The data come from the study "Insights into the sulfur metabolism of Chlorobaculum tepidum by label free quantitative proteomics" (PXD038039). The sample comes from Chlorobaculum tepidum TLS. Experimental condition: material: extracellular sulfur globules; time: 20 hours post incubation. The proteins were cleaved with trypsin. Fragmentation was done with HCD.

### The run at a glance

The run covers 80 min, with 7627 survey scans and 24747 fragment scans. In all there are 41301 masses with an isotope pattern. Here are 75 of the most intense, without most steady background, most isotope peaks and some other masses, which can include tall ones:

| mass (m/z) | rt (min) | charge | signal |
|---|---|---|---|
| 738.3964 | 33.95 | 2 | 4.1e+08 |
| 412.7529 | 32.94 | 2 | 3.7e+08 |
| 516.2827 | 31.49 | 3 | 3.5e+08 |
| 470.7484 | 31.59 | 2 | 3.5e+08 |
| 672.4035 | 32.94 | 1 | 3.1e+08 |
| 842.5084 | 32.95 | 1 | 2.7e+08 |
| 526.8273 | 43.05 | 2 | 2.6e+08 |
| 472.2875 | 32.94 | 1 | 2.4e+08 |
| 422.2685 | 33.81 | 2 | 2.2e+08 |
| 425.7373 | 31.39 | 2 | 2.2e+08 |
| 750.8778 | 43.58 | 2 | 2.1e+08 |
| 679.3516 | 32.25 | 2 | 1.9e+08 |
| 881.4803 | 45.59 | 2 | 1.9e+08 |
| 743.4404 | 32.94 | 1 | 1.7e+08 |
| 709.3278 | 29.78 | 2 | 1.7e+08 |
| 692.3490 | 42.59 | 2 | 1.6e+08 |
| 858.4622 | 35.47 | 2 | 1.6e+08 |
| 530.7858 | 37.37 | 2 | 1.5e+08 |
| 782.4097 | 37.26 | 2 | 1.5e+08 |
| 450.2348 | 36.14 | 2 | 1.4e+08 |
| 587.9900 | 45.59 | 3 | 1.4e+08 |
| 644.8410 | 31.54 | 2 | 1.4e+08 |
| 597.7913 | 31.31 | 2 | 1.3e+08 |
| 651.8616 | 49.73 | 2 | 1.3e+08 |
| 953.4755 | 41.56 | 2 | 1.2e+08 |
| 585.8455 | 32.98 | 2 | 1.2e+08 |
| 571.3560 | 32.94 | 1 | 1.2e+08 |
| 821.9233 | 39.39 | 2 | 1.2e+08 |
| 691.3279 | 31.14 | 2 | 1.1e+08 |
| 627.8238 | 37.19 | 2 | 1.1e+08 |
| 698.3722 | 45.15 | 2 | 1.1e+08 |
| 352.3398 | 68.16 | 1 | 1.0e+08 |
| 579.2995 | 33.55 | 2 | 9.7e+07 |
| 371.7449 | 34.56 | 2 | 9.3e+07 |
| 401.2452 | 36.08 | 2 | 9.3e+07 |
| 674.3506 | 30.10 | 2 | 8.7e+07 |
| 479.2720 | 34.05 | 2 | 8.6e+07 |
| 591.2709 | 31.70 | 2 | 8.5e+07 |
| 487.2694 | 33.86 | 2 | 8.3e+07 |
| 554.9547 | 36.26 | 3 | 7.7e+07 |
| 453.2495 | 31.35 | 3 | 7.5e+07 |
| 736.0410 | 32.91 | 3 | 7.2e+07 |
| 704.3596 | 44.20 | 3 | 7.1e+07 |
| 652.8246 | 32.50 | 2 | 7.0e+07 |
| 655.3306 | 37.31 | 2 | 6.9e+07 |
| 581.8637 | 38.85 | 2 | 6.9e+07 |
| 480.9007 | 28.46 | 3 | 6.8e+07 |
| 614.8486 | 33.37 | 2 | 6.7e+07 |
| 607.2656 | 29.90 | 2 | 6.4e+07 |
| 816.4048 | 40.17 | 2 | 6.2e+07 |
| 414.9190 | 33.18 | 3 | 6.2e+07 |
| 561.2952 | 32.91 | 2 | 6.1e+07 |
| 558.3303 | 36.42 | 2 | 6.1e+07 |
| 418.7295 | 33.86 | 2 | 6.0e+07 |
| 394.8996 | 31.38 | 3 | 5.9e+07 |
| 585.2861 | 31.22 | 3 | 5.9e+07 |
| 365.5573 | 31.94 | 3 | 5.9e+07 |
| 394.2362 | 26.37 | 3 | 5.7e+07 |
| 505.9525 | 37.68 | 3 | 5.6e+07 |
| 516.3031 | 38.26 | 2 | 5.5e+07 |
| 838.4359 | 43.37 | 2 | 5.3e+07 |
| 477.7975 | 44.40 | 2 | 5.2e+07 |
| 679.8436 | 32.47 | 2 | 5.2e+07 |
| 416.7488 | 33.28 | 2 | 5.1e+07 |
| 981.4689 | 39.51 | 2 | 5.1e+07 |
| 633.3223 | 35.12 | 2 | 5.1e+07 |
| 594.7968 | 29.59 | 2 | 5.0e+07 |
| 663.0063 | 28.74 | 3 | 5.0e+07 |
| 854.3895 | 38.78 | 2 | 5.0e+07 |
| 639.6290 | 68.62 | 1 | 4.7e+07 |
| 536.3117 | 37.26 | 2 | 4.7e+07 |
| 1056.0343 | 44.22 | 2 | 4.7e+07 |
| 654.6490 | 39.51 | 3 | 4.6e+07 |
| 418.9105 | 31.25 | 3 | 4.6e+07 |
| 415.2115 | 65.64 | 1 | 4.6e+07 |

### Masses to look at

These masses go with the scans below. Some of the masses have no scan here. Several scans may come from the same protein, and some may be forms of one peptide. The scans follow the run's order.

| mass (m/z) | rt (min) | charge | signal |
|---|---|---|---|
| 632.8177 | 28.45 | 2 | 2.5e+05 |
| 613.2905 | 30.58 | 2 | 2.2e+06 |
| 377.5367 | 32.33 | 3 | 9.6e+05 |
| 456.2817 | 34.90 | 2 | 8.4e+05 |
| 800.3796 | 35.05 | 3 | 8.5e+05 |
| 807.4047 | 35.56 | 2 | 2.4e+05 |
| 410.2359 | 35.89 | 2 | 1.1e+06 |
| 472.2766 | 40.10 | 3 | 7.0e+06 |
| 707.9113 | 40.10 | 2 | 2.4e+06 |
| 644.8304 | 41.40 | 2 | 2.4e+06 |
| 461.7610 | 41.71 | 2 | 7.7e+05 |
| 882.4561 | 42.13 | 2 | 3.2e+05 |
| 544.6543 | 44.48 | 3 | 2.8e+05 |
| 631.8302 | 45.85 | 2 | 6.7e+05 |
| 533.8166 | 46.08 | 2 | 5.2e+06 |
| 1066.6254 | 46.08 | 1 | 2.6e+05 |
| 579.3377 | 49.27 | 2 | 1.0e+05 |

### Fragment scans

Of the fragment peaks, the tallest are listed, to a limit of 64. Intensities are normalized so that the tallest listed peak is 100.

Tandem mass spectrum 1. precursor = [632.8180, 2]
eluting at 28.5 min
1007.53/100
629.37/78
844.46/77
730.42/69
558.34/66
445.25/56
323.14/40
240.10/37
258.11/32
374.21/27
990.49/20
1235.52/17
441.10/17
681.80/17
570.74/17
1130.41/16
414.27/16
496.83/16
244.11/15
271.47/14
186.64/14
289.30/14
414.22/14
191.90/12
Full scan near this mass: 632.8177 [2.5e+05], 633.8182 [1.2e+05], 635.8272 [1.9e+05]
Peptide matches:
#1 EQYNTALAAQR	99%
Protein: Multidrug resistance protein, AcrA/AcrE family (CT1288, Q8KCW9)
Ions assigned: 1007.53 y9, 629.37 y6, 844.46 y8, 730.42 y7, 558.34 y5, 445.25 y4, 240.10 b2-H2O, 258.11 b2, 374.21 y3, 990.49 y9-NH3, 414.22 y8-NH3^2

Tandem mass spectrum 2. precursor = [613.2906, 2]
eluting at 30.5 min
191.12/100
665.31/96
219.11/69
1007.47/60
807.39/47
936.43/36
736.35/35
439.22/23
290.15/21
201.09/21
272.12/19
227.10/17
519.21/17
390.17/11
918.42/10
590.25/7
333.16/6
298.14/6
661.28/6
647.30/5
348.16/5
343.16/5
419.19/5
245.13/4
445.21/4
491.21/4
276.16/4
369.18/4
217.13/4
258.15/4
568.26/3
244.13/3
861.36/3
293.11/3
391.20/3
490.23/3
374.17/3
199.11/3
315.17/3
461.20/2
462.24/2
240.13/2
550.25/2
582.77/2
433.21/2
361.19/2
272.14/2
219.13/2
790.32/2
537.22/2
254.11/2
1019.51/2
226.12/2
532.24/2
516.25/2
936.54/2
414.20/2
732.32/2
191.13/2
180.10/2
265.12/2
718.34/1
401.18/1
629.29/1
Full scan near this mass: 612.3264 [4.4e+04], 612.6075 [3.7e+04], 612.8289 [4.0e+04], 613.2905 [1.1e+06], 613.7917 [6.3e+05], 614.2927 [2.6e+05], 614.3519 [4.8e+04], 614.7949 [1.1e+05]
Peptide matches:
#1 AFAEAAPEYEK	99%
Protein: Uncharacterized protein (CT1812, Q8KBH5)
Ions assigned: 191.12 a2, 665.31 y5, 219.11 b2, 1007.47 y9, 807.39 y7, 936.43 y8, 736.35 y6, 439.22 y3, 290.15 b3, 201.09 int. AE, 272.12 int. AEA, 227.10 int. PE, 519.21 int. PEYE, 390.17 int. PEY, 918.42 y8-H2O, 333.16 y5^2, 298.14 int. APE, 647.30 y5-H2O, 348.16 int. FAE, 343.16 int. AEAA, 419.19 b4, 276.16 y2, 369.18 int. EAAP, 258.15 y2-H2O, 568.26 y4, 293.11 int. EY, 391.20 a4, 490.23 b5, 199.11 int. PE-CO, 461.20 int. APEY, 462.24 a5, 240.13 int. AAP, 550.25 y4-H2O, 272.14 b3-H2O, 254.11 int. AEA-H2O, 265.12 int. EY-CO, 718.34 y6-H2O, 401.18 b4-H2O

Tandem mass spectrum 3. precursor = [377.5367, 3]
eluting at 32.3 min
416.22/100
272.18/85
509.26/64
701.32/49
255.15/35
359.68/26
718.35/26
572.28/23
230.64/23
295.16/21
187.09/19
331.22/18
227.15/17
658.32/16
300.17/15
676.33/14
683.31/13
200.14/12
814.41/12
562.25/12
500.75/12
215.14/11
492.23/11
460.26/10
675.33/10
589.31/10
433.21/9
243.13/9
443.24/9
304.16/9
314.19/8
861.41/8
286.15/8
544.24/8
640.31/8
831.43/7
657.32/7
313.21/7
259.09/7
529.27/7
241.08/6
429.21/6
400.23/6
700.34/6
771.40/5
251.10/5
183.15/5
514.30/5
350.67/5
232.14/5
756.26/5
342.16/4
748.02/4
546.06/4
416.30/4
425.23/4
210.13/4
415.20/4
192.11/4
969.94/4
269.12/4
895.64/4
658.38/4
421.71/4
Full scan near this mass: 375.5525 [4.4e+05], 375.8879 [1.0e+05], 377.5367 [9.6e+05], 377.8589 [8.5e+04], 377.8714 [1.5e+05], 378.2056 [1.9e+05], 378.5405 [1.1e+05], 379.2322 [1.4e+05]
Peptide matches:
#1 IWIEEERR	99%
Protein: Large ribosomal subunit protein bL28 (rpmB, Q93SU8)
Ions assigned: 416.22 y6^2, 272.18 a2, 509.26 y7^2, 701.32 y5-NH3, 359.68 y5^2, 718.35 y5, 572.28 y4-NH3, 230.64 y3^2, 295.16 y4^2, 331.22 y2, 300.17 b2, 814.41 y6-NH3, 500.75 y7-NH3^2, 215.14 int. IE-CO, 460.26 y3, 589.31 y4, 243.13 int. IE, 443.24 y3-NH3, 314.19 y2-NH3, 286.15 y4-H2O^2, 544.24 int. EEER, 831.43 y6, 313.21 y2-H2O, 259.09 int. EE, 241.08 int. EE-H2O, 429.21 int. WIE, 700.34 y5-H2O, 350.67 y5-H2O^2

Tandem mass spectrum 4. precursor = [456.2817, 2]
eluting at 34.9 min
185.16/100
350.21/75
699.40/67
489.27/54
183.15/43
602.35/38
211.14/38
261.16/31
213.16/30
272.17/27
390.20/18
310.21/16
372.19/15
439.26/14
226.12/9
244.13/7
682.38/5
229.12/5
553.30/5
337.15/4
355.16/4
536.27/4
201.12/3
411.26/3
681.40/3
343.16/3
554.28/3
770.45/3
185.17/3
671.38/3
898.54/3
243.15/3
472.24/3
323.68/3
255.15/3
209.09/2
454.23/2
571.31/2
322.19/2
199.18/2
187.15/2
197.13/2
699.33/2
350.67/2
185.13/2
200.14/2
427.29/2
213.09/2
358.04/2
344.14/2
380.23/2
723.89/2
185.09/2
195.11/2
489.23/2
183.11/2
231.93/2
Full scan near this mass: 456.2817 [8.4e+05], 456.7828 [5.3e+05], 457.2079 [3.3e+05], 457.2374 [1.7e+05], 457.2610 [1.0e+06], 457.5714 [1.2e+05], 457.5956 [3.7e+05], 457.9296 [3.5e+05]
Peptide matches:
#1 LVPLVENK	99%
Protein: Multidrug resistance protein, AcrA/AcrE family (CT1288, Q8KCW9)
Ions assigned: 185.16 a2, 350.21 y6^2, 699.40 y6, 489.27 y4, 183.15 int. PL-CO, 602.35 y5, 211.14 int. PL, 261.16 y2, 213.16 b2, 390.20 y3, 310.21 b3, 372.19 y3-H2O, 439.26 int. PLVE, 244.13 y2-NH3, 682.38 y6-NH3, 229.12 int. VE, 553.30 int. PLVEN, 201.12 int. VE-CO, 681.40 y6-H2O, 343.16 int. VEN, 243.15 y2-H2O, 472.24 y4-NH3, 197.13 int. VP

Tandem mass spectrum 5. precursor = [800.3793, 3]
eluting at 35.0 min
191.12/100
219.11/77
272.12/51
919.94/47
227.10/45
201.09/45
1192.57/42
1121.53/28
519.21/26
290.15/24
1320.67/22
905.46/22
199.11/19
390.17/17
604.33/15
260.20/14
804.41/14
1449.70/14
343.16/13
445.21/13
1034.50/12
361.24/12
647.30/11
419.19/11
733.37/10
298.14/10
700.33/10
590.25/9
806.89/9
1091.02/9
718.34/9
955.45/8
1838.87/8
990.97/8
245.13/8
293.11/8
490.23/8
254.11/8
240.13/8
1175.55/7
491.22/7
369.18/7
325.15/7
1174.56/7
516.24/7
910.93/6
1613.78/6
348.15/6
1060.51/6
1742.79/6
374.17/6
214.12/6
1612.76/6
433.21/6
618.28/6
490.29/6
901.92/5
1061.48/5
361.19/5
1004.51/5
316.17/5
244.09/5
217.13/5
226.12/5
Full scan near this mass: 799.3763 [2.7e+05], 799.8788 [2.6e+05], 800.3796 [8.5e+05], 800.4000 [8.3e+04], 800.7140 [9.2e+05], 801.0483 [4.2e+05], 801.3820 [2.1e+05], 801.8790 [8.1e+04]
Relative to scan 2, this peptide measures about 1173.55 Da heavier. Shared peaks include that scan's b2, b3, b4 and b5. Shifted by that mass, divided by the ion's charge: that scan's y2 to 1449.70 (y13 here), y3 to 1612.76 (y14 here), y5 to 1838.87 (y16 here), y5^2 to 919.94 (y16^2 here).
Peptide matches:
#1 AFAEAAPEYEKASETAENETLK	99%
Protein: Uncharacterized protein (CT1812, Q8KBH5)
Ions assigned: 191.12 a2, 219.11 b2, 272.12 int. AEA, 919.94 y16^2, 227.10 int. PE, 201.09 int. AE, 1192.57 y11, 1121.53 y10, 519.21 int. PEYE, 290.15 b3, 1320.67 y12, 905.46 y8, 199.11 int. PE-CO, 390.17 int. PEY, 604.33 y5, 260.20 y2, 804.41 y7, 1449.70 y13, 343.16 int. AEAA, 1034.50 y9, 361.24 y3, 647.30 int. PEYEK, 419.19 b4, 733.37 y6, 298.14 int. APE, 806.89 y14^2, 1091.02 y20^2, 718.34 int. PEYEKA, 955.45 y17^2, 1838.87 y16, 990.97 y18^2, 293.11 int. EY, 490.23 b5, 254.11 int. AEA-H2O, 240.13 int. AAP, 1175.55 y11-H2O+i, 369.18 int. EAAP, 1174.56 y11-H2O, 910.93 y16-H2O^2, 1613.78 y14+i, 348.15 int. FAE, 1612.76 y14, 490.29 y4, 244.09 int. EN

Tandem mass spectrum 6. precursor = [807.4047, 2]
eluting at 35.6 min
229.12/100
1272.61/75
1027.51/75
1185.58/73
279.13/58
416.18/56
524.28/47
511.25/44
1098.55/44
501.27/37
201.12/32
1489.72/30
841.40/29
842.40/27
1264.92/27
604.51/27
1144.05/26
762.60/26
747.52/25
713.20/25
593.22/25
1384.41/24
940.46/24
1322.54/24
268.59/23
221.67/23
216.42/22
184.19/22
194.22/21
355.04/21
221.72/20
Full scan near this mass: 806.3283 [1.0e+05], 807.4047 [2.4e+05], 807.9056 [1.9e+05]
Peptide matches:
#1 VELSSASVTTDYSVR	99%
Protein: Multidrug resistance protein, AcrA/AcrE family (CT1288, Q8KCW9)
Ions assigned: 229.12 b2, 1272.61 y12, 1027.51 y9, 1185.58 y11, 524.28 y4, 1098.55 y10, 201.12 a2, 841.40 y7, 940.46 y8

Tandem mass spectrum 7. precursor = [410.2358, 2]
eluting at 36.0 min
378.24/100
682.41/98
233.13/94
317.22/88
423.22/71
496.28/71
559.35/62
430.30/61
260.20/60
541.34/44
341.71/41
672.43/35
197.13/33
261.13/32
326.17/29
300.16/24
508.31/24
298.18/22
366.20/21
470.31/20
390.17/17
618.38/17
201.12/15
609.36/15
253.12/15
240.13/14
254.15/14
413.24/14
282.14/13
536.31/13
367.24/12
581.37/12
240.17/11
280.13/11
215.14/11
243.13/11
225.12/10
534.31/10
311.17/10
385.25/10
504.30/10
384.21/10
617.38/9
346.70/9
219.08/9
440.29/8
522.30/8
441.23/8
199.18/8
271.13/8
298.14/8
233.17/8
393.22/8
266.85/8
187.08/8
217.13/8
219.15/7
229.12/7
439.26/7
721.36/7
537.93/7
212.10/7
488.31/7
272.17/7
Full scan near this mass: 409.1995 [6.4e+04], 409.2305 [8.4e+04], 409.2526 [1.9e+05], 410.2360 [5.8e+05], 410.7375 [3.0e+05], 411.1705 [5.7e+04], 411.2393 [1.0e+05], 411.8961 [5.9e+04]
Peptide matches:
#1 M[Oxidation]LEIGIK	99%
Protein: Uncharacterized protein (CT1812, Q8KBH5)
Ions assigned: 378.24 prec-CH4SO^2, 233.13 a2, 317.22 y3, 496.28 b5-CH4SO, 559.35 y5, 430.30 y4, 260.20 y2, 541.34 y5-H2O, 672.43 y6, 197.13 b2-CH4SO, 261.13 b2, 326.17 b3-CH4SO, 300.16 int. EIG, 390.17 b3, 609.36 b6-CH4SO, 413.24 int. LEIG, 282.14 int. EIG-H2O, 439.26 b4-CH4SO

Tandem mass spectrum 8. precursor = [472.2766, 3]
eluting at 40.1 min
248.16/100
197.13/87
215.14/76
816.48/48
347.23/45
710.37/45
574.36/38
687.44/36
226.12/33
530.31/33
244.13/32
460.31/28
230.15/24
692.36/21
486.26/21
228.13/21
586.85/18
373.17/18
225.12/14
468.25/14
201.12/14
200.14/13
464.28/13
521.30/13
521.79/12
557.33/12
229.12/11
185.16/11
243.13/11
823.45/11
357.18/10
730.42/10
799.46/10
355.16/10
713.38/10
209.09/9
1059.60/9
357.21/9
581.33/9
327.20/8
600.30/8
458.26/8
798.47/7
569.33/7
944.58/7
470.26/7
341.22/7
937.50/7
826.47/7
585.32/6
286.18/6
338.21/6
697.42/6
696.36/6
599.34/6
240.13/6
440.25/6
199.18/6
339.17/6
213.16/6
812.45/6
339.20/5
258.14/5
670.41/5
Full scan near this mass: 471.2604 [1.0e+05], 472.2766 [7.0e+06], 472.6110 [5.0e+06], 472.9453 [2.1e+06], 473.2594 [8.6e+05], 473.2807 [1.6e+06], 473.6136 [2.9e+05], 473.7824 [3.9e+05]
Peptide matches:
#1 ELLDKEINLVTK	99%
Protein: Uncharacterized protein (CT1445, Q8KCH6)
Ions assigned: 248.16 y2, 215.14 a2, 816.48 y7, 347.23 y3, 710.37 b6-H2O, 574.36 y5, 687.44 y6, 530.31 y9^2, 244.13 int. DK, 460.31 y4, 230.15 y2-H2O, 486.26 int. LDKE, 228.13 int. IN, 586.85 y10^2, 373.17 int. DKE, 225.12 b2-H2O, 201.12 int. VT, 200.14 int. IN-CO, 464.28 y8-NH3^2, 521.30 y9-H2O^2, 521.79 y9-NH3^2, 557.33 y5-NH3, 229.12 int. LD, 185.16 int. LV-CO, 243.13 b2, 823.45 b7-H2O, 357.18 int. EIN, 799.46 y7-NH3, 355.16 int. DKE-H2O, 1059.60 y9, 357.21 int. LDK, 581.33 b5-H2O, 327.20 int. NLV, 798.47 y7-H2O, 944.58 y8, 470.26 int. EINL, 341.22 int. INL, 937.50 b8-H2O, 338.21 b3-H2O, 599.34 b5, 240.13 int. KE-H2O, 339.17 int. EIN-H2O, 213.16 int. LV, 258.14 int. KE, 670.41 y6-NH3

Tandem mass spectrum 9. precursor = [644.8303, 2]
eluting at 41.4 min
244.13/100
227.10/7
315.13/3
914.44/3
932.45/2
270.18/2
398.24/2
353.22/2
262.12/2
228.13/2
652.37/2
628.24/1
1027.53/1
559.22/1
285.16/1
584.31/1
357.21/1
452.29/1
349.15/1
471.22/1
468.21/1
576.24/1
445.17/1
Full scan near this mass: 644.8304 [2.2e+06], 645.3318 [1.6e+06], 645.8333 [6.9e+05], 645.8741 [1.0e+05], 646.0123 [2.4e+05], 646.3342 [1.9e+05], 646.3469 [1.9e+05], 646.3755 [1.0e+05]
Peptide matches:
#1 LGVQGEFNSLPQ	90%
Protein: Cold shock-like protein CspG (cpsG, Q8KES2)
Ions assigned: 244.13 y2, 227.10 y2-NH3, 315.13 int. QGE, 914.44 b9-H2O, 932.45 b9, 270.18 b3, 398.24 b4, 262.12 int. FN, 228.13 int. VQ, 1027.53 b10-H2O, 285.16 int. GVQ, 584.31 b6, 357.21 y3, 349.15 int. FNS

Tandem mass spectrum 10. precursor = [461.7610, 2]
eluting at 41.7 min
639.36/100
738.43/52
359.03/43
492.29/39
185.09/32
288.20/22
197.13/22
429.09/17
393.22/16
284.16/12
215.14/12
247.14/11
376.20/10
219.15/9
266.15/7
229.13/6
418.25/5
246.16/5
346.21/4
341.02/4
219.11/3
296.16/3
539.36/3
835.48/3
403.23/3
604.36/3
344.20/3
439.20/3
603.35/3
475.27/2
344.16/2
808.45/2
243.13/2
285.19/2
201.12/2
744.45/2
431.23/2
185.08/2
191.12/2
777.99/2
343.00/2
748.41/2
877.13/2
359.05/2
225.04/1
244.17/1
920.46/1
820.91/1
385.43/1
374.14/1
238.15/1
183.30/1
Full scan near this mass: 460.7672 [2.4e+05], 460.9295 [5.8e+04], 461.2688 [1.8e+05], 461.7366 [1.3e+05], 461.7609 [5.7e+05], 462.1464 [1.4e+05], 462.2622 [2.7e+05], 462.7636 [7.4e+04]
Peptide matches:
#1 SPVFVFAR	99%
Protein: Alcohol dehydrogenase, zinc-containing (CT1275, Q8KCY2)
Ions assigned: 639.36 y5, 738.43 y6, 492.29 y4, 185.09 b2, 197.13 int. PV, 393.22 y3, 284.16 b3, 247.14 int. VF, 376.20 y3-NH3, 219.15 int. VF-CO, 266.15 b3-H2O, 229.13 y2-NH3, 418.25 y7^2, 246.16 y2, 346.21 int. VFV, 219.11 int. FA, 835.48 y7, 403.23 a4, 344.20 int. PVF, 475.27 y4-NH3, 431.23 b4, 191.12 int. FA-CO

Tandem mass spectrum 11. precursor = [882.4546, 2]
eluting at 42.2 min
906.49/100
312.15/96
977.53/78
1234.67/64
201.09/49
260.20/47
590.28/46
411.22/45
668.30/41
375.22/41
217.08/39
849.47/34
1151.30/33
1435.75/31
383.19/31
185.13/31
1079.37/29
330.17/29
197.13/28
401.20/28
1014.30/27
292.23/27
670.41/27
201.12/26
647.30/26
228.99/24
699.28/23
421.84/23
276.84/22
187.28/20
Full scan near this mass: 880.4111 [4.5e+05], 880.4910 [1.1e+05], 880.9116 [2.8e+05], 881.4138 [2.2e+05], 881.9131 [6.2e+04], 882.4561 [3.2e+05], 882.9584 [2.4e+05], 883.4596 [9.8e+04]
Peptide matches:
#1 ESIAEGSLAGYP[Oxidation]VVDLK	30%
Protein: Elongation factor G (fusA-2, Q8KG26), if the peptide is right
Ions assigned: 906.49 y8, 312.15 b3-H2O, 977.53 y9, 1234.67 y12, 201.09 int. AE, 260.20 y2, 375.22 y3, 217.08 b2, 849.47 y7, 383.19 b4-H2O, 185.13 int. IA, 330.17 b3, 401.20 b4, 201.12 int. SI

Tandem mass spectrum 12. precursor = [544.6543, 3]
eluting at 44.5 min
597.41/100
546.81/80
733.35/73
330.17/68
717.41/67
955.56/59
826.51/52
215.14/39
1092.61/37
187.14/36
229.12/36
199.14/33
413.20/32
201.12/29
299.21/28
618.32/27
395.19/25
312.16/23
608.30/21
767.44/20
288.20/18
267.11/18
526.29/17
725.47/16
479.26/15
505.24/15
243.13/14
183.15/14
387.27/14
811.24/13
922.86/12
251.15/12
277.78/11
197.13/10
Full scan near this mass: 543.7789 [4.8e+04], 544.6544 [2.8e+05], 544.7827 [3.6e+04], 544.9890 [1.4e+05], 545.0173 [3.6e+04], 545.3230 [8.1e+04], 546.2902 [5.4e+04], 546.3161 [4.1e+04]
Peptide matches:
#1 VVDLLHETQPLVLR	99%
Protein: Alcohol dehydrogenase, zinc-containing (CT1275, Q8KCY2)
Ions assigned: 597.41 y5, 546.81 y9^2, 717.41 y12^2, 955.56 y8, 826.51 y7, 1092.61 y9, 229.12 int. DL, 199.14 b2, 201.12 int. DL-CO, 299.21 y5^2, 288.20 y2, 267.11 int. HE, 725.47 y6, 479.26 int. DLLH, 387.27 y3, 251.15 int. LH

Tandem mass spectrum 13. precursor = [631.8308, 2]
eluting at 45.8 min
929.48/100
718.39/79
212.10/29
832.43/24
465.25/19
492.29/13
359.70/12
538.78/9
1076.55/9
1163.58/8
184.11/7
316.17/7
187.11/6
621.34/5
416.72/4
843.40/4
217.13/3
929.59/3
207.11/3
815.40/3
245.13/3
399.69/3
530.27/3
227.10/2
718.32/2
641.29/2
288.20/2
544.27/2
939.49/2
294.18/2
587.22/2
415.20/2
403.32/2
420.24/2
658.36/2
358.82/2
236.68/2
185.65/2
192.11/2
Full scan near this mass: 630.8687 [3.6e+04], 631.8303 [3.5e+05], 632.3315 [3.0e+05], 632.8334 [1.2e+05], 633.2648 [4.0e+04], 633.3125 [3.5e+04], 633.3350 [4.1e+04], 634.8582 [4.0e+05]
Peptide matches:
#1 VSFPNPEGFLR	99%
Protein: Multidrug resistance protein, AcrA/AcrE family (CT1288, Q8KCW9)
Ions assigned: 929.48 y8, 718.39 y6, 212.10 int. PN, 832.43 y7, 465.25 y8^2, 492.29 y4, 359.70 y6^2, 538.78 y9^2, 1076.55 y9, 1163.58 y10, 184.11 int. PN-CO, 316.17 b3-H2O, 187.11 b2, 621.34 y5, 416.72 y7^2, 217.13 int. FP-CO, 815.40 y7-NH3, 245.13 int. FP, 530.27 y9-NH3^2, 227.10 int. PE, 288.20 y2, 544.27 int. PEGFL

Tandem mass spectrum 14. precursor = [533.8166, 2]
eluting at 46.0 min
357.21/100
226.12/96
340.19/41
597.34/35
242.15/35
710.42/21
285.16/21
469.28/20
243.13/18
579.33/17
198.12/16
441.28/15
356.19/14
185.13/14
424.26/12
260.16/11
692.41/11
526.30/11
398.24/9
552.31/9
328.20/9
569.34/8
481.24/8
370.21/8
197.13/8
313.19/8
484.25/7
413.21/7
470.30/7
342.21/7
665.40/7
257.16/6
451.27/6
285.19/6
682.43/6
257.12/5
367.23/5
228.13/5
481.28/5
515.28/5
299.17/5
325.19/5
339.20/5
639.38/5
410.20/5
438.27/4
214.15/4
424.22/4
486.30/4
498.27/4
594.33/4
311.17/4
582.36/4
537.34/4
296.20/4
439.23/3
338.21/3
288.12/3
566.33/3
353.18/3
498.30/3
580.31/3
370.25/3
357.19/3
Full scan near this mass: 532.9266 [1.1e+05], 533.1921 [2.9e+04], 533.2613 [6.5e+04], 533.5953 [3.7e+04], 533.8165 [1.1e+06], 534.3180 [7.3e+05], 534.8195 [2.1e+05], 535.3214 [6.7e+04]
Peptide matches:
#1 LAGAGVQIPQI	99%
Protein: Uncharacterized protein (CT1812, Q8KBH5)
Ions assigned: 357.21 y3, 226.12 int. PQ, 340.19 y3-NH3, 597.34 b7, 242.15 b3, 710.42 b8, 285.16 int. GVQ, 469.28 b6, 243.13 y2-NH3, 579.33 b7-H2O, 198.12 int. PQ-CO, 441.28 a6, 356.19 int. AGVQ, 185.13 b2, 260.16 y2, 692.41 b8-H2O, 398.24 int. GVQI, 569.34 a7, 370.21 b5, 313.19 b4, 470.30 y4, 342.21 a5, 451.27 b6-H2O, 285.19 a4, 682.43 a8, 257.12 int. AGAG, 228.13 int. VQ, 339.20 y3-H2O, 438.27 int. VQIP, 214.15 a3, 580.31 b7-NH3

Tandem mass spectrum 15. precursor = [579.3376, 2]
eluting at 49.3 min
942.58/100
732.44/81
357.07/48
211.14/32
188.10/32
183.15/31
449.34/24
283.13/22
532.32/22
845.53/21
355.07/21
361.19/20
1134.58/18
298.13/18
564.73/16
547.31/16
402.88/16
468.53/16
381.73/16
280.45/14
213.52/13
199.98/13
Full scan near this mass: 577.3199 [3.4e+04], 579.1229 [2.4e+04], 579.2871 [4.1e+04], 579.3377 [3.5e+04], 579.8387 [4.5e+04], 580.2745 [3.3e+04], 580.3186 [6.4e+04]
Peptide matches:
#1 NTPLSIFLPR	90%
Protein: Glycosyl transferase (CT0536, Q8KEZ6)
Ions assigned: 942.58 y8, 732.44 y6, 211.14 int. PL, 188.10 a2, 183.15 int. PL-CO, 532.32 y4, 845.53 y7

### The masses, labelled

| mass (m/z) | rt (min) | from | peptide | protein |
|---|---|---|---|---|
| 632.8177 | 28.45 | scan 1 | EQYNTALAAQR | Multidrug resistance protein, AcrA/AcrE family (Q8KCW9) |
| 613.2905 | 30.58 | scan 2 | AFAEAAPEYEK | Uncharacterized protein (Q8KBH5) |
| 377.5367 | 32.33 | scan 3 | IWIEEERR | rpmB |
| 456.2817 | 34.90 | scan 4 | LVPLVENK | Multidrug resistance protein, AcrA/AcrE family (Q8KCW9) |
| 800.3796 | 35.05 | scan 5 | AFAEAAPEYEKASETAENETLK | Uncharacterized protein (Q8KBH5) |
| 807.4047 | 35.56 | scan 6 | VELSSASVTTDYSVR | Multidrug resistance protein, AcrA/AcrE family (Q8KCW9) |
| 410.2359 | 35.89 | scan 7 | M[Oxidation]LEIGIK | Uncharacterized protein (Q8KBH5) |
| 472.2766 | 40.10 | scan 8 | ELLDKEINLVTK | Uncharacterized protein (Q8KCH6) |
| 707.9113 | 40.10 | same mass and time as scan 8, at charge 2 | ELLDKEINLVTK | Uncharacterized protein (Q8KCH6) |
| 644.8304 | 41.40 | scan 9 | LGVQGEFNSLPQ | cpsG |
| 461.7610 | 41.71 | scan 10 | SPVFVFAR | Alcohol dehydrogenase, zinc-containing (Q8KCY2) |
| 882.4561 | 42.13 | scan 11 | ESIAEGSLAGYP[Oxidation]VVDLK (only a guess) | fusA-2, if the peptide is right |
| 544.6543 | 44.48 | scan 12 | VVDLLHETQPLVLR | Alcohol dehydrogenase, zinc-containing (Q8KCY2) |
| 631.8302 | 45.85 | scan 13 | VSFPNPEGFLR | Multidrug resistance protein, AcrA/AcrE family (Q8KCW9) |
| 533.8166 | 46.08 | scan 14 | LAGAGVQIPQI | Uncharacterized protein (Q8KBH5) |
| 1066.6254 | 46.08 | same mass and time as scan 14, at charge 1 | LAGAGVQIPQI | Uncharacterized protein (Q8KBH5) |
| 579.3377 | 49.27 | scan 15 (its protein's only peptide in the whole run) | NTPLSIFLPR | Glycosyl transferase (Q8KEZ6) (rests on one peptide) |

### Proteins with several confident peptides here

- Scans 1, 4, 6 and 13: 4 peptides of Multidrug resistance protein, AcrA/AcrE family (CT1288, Q8KCW9). These scans cover residues 48-62, 106-116, 132-139 and 282-292 of its 396 residues.
- Scans 2, 5, 7 and 14: 4 peptides of Uncharacterized protein (CT1812, Q8KBH5). These scans cover residues 37-43, 169-190 and 237-247 of its 247 residues.
- Scans 10 and 12: 2 peptides of Alcohol dehydrogenase, zinc-containing (CT1275, Q8KCY2). These scans cover residues 6-19 and 193-200 of its 338 residues.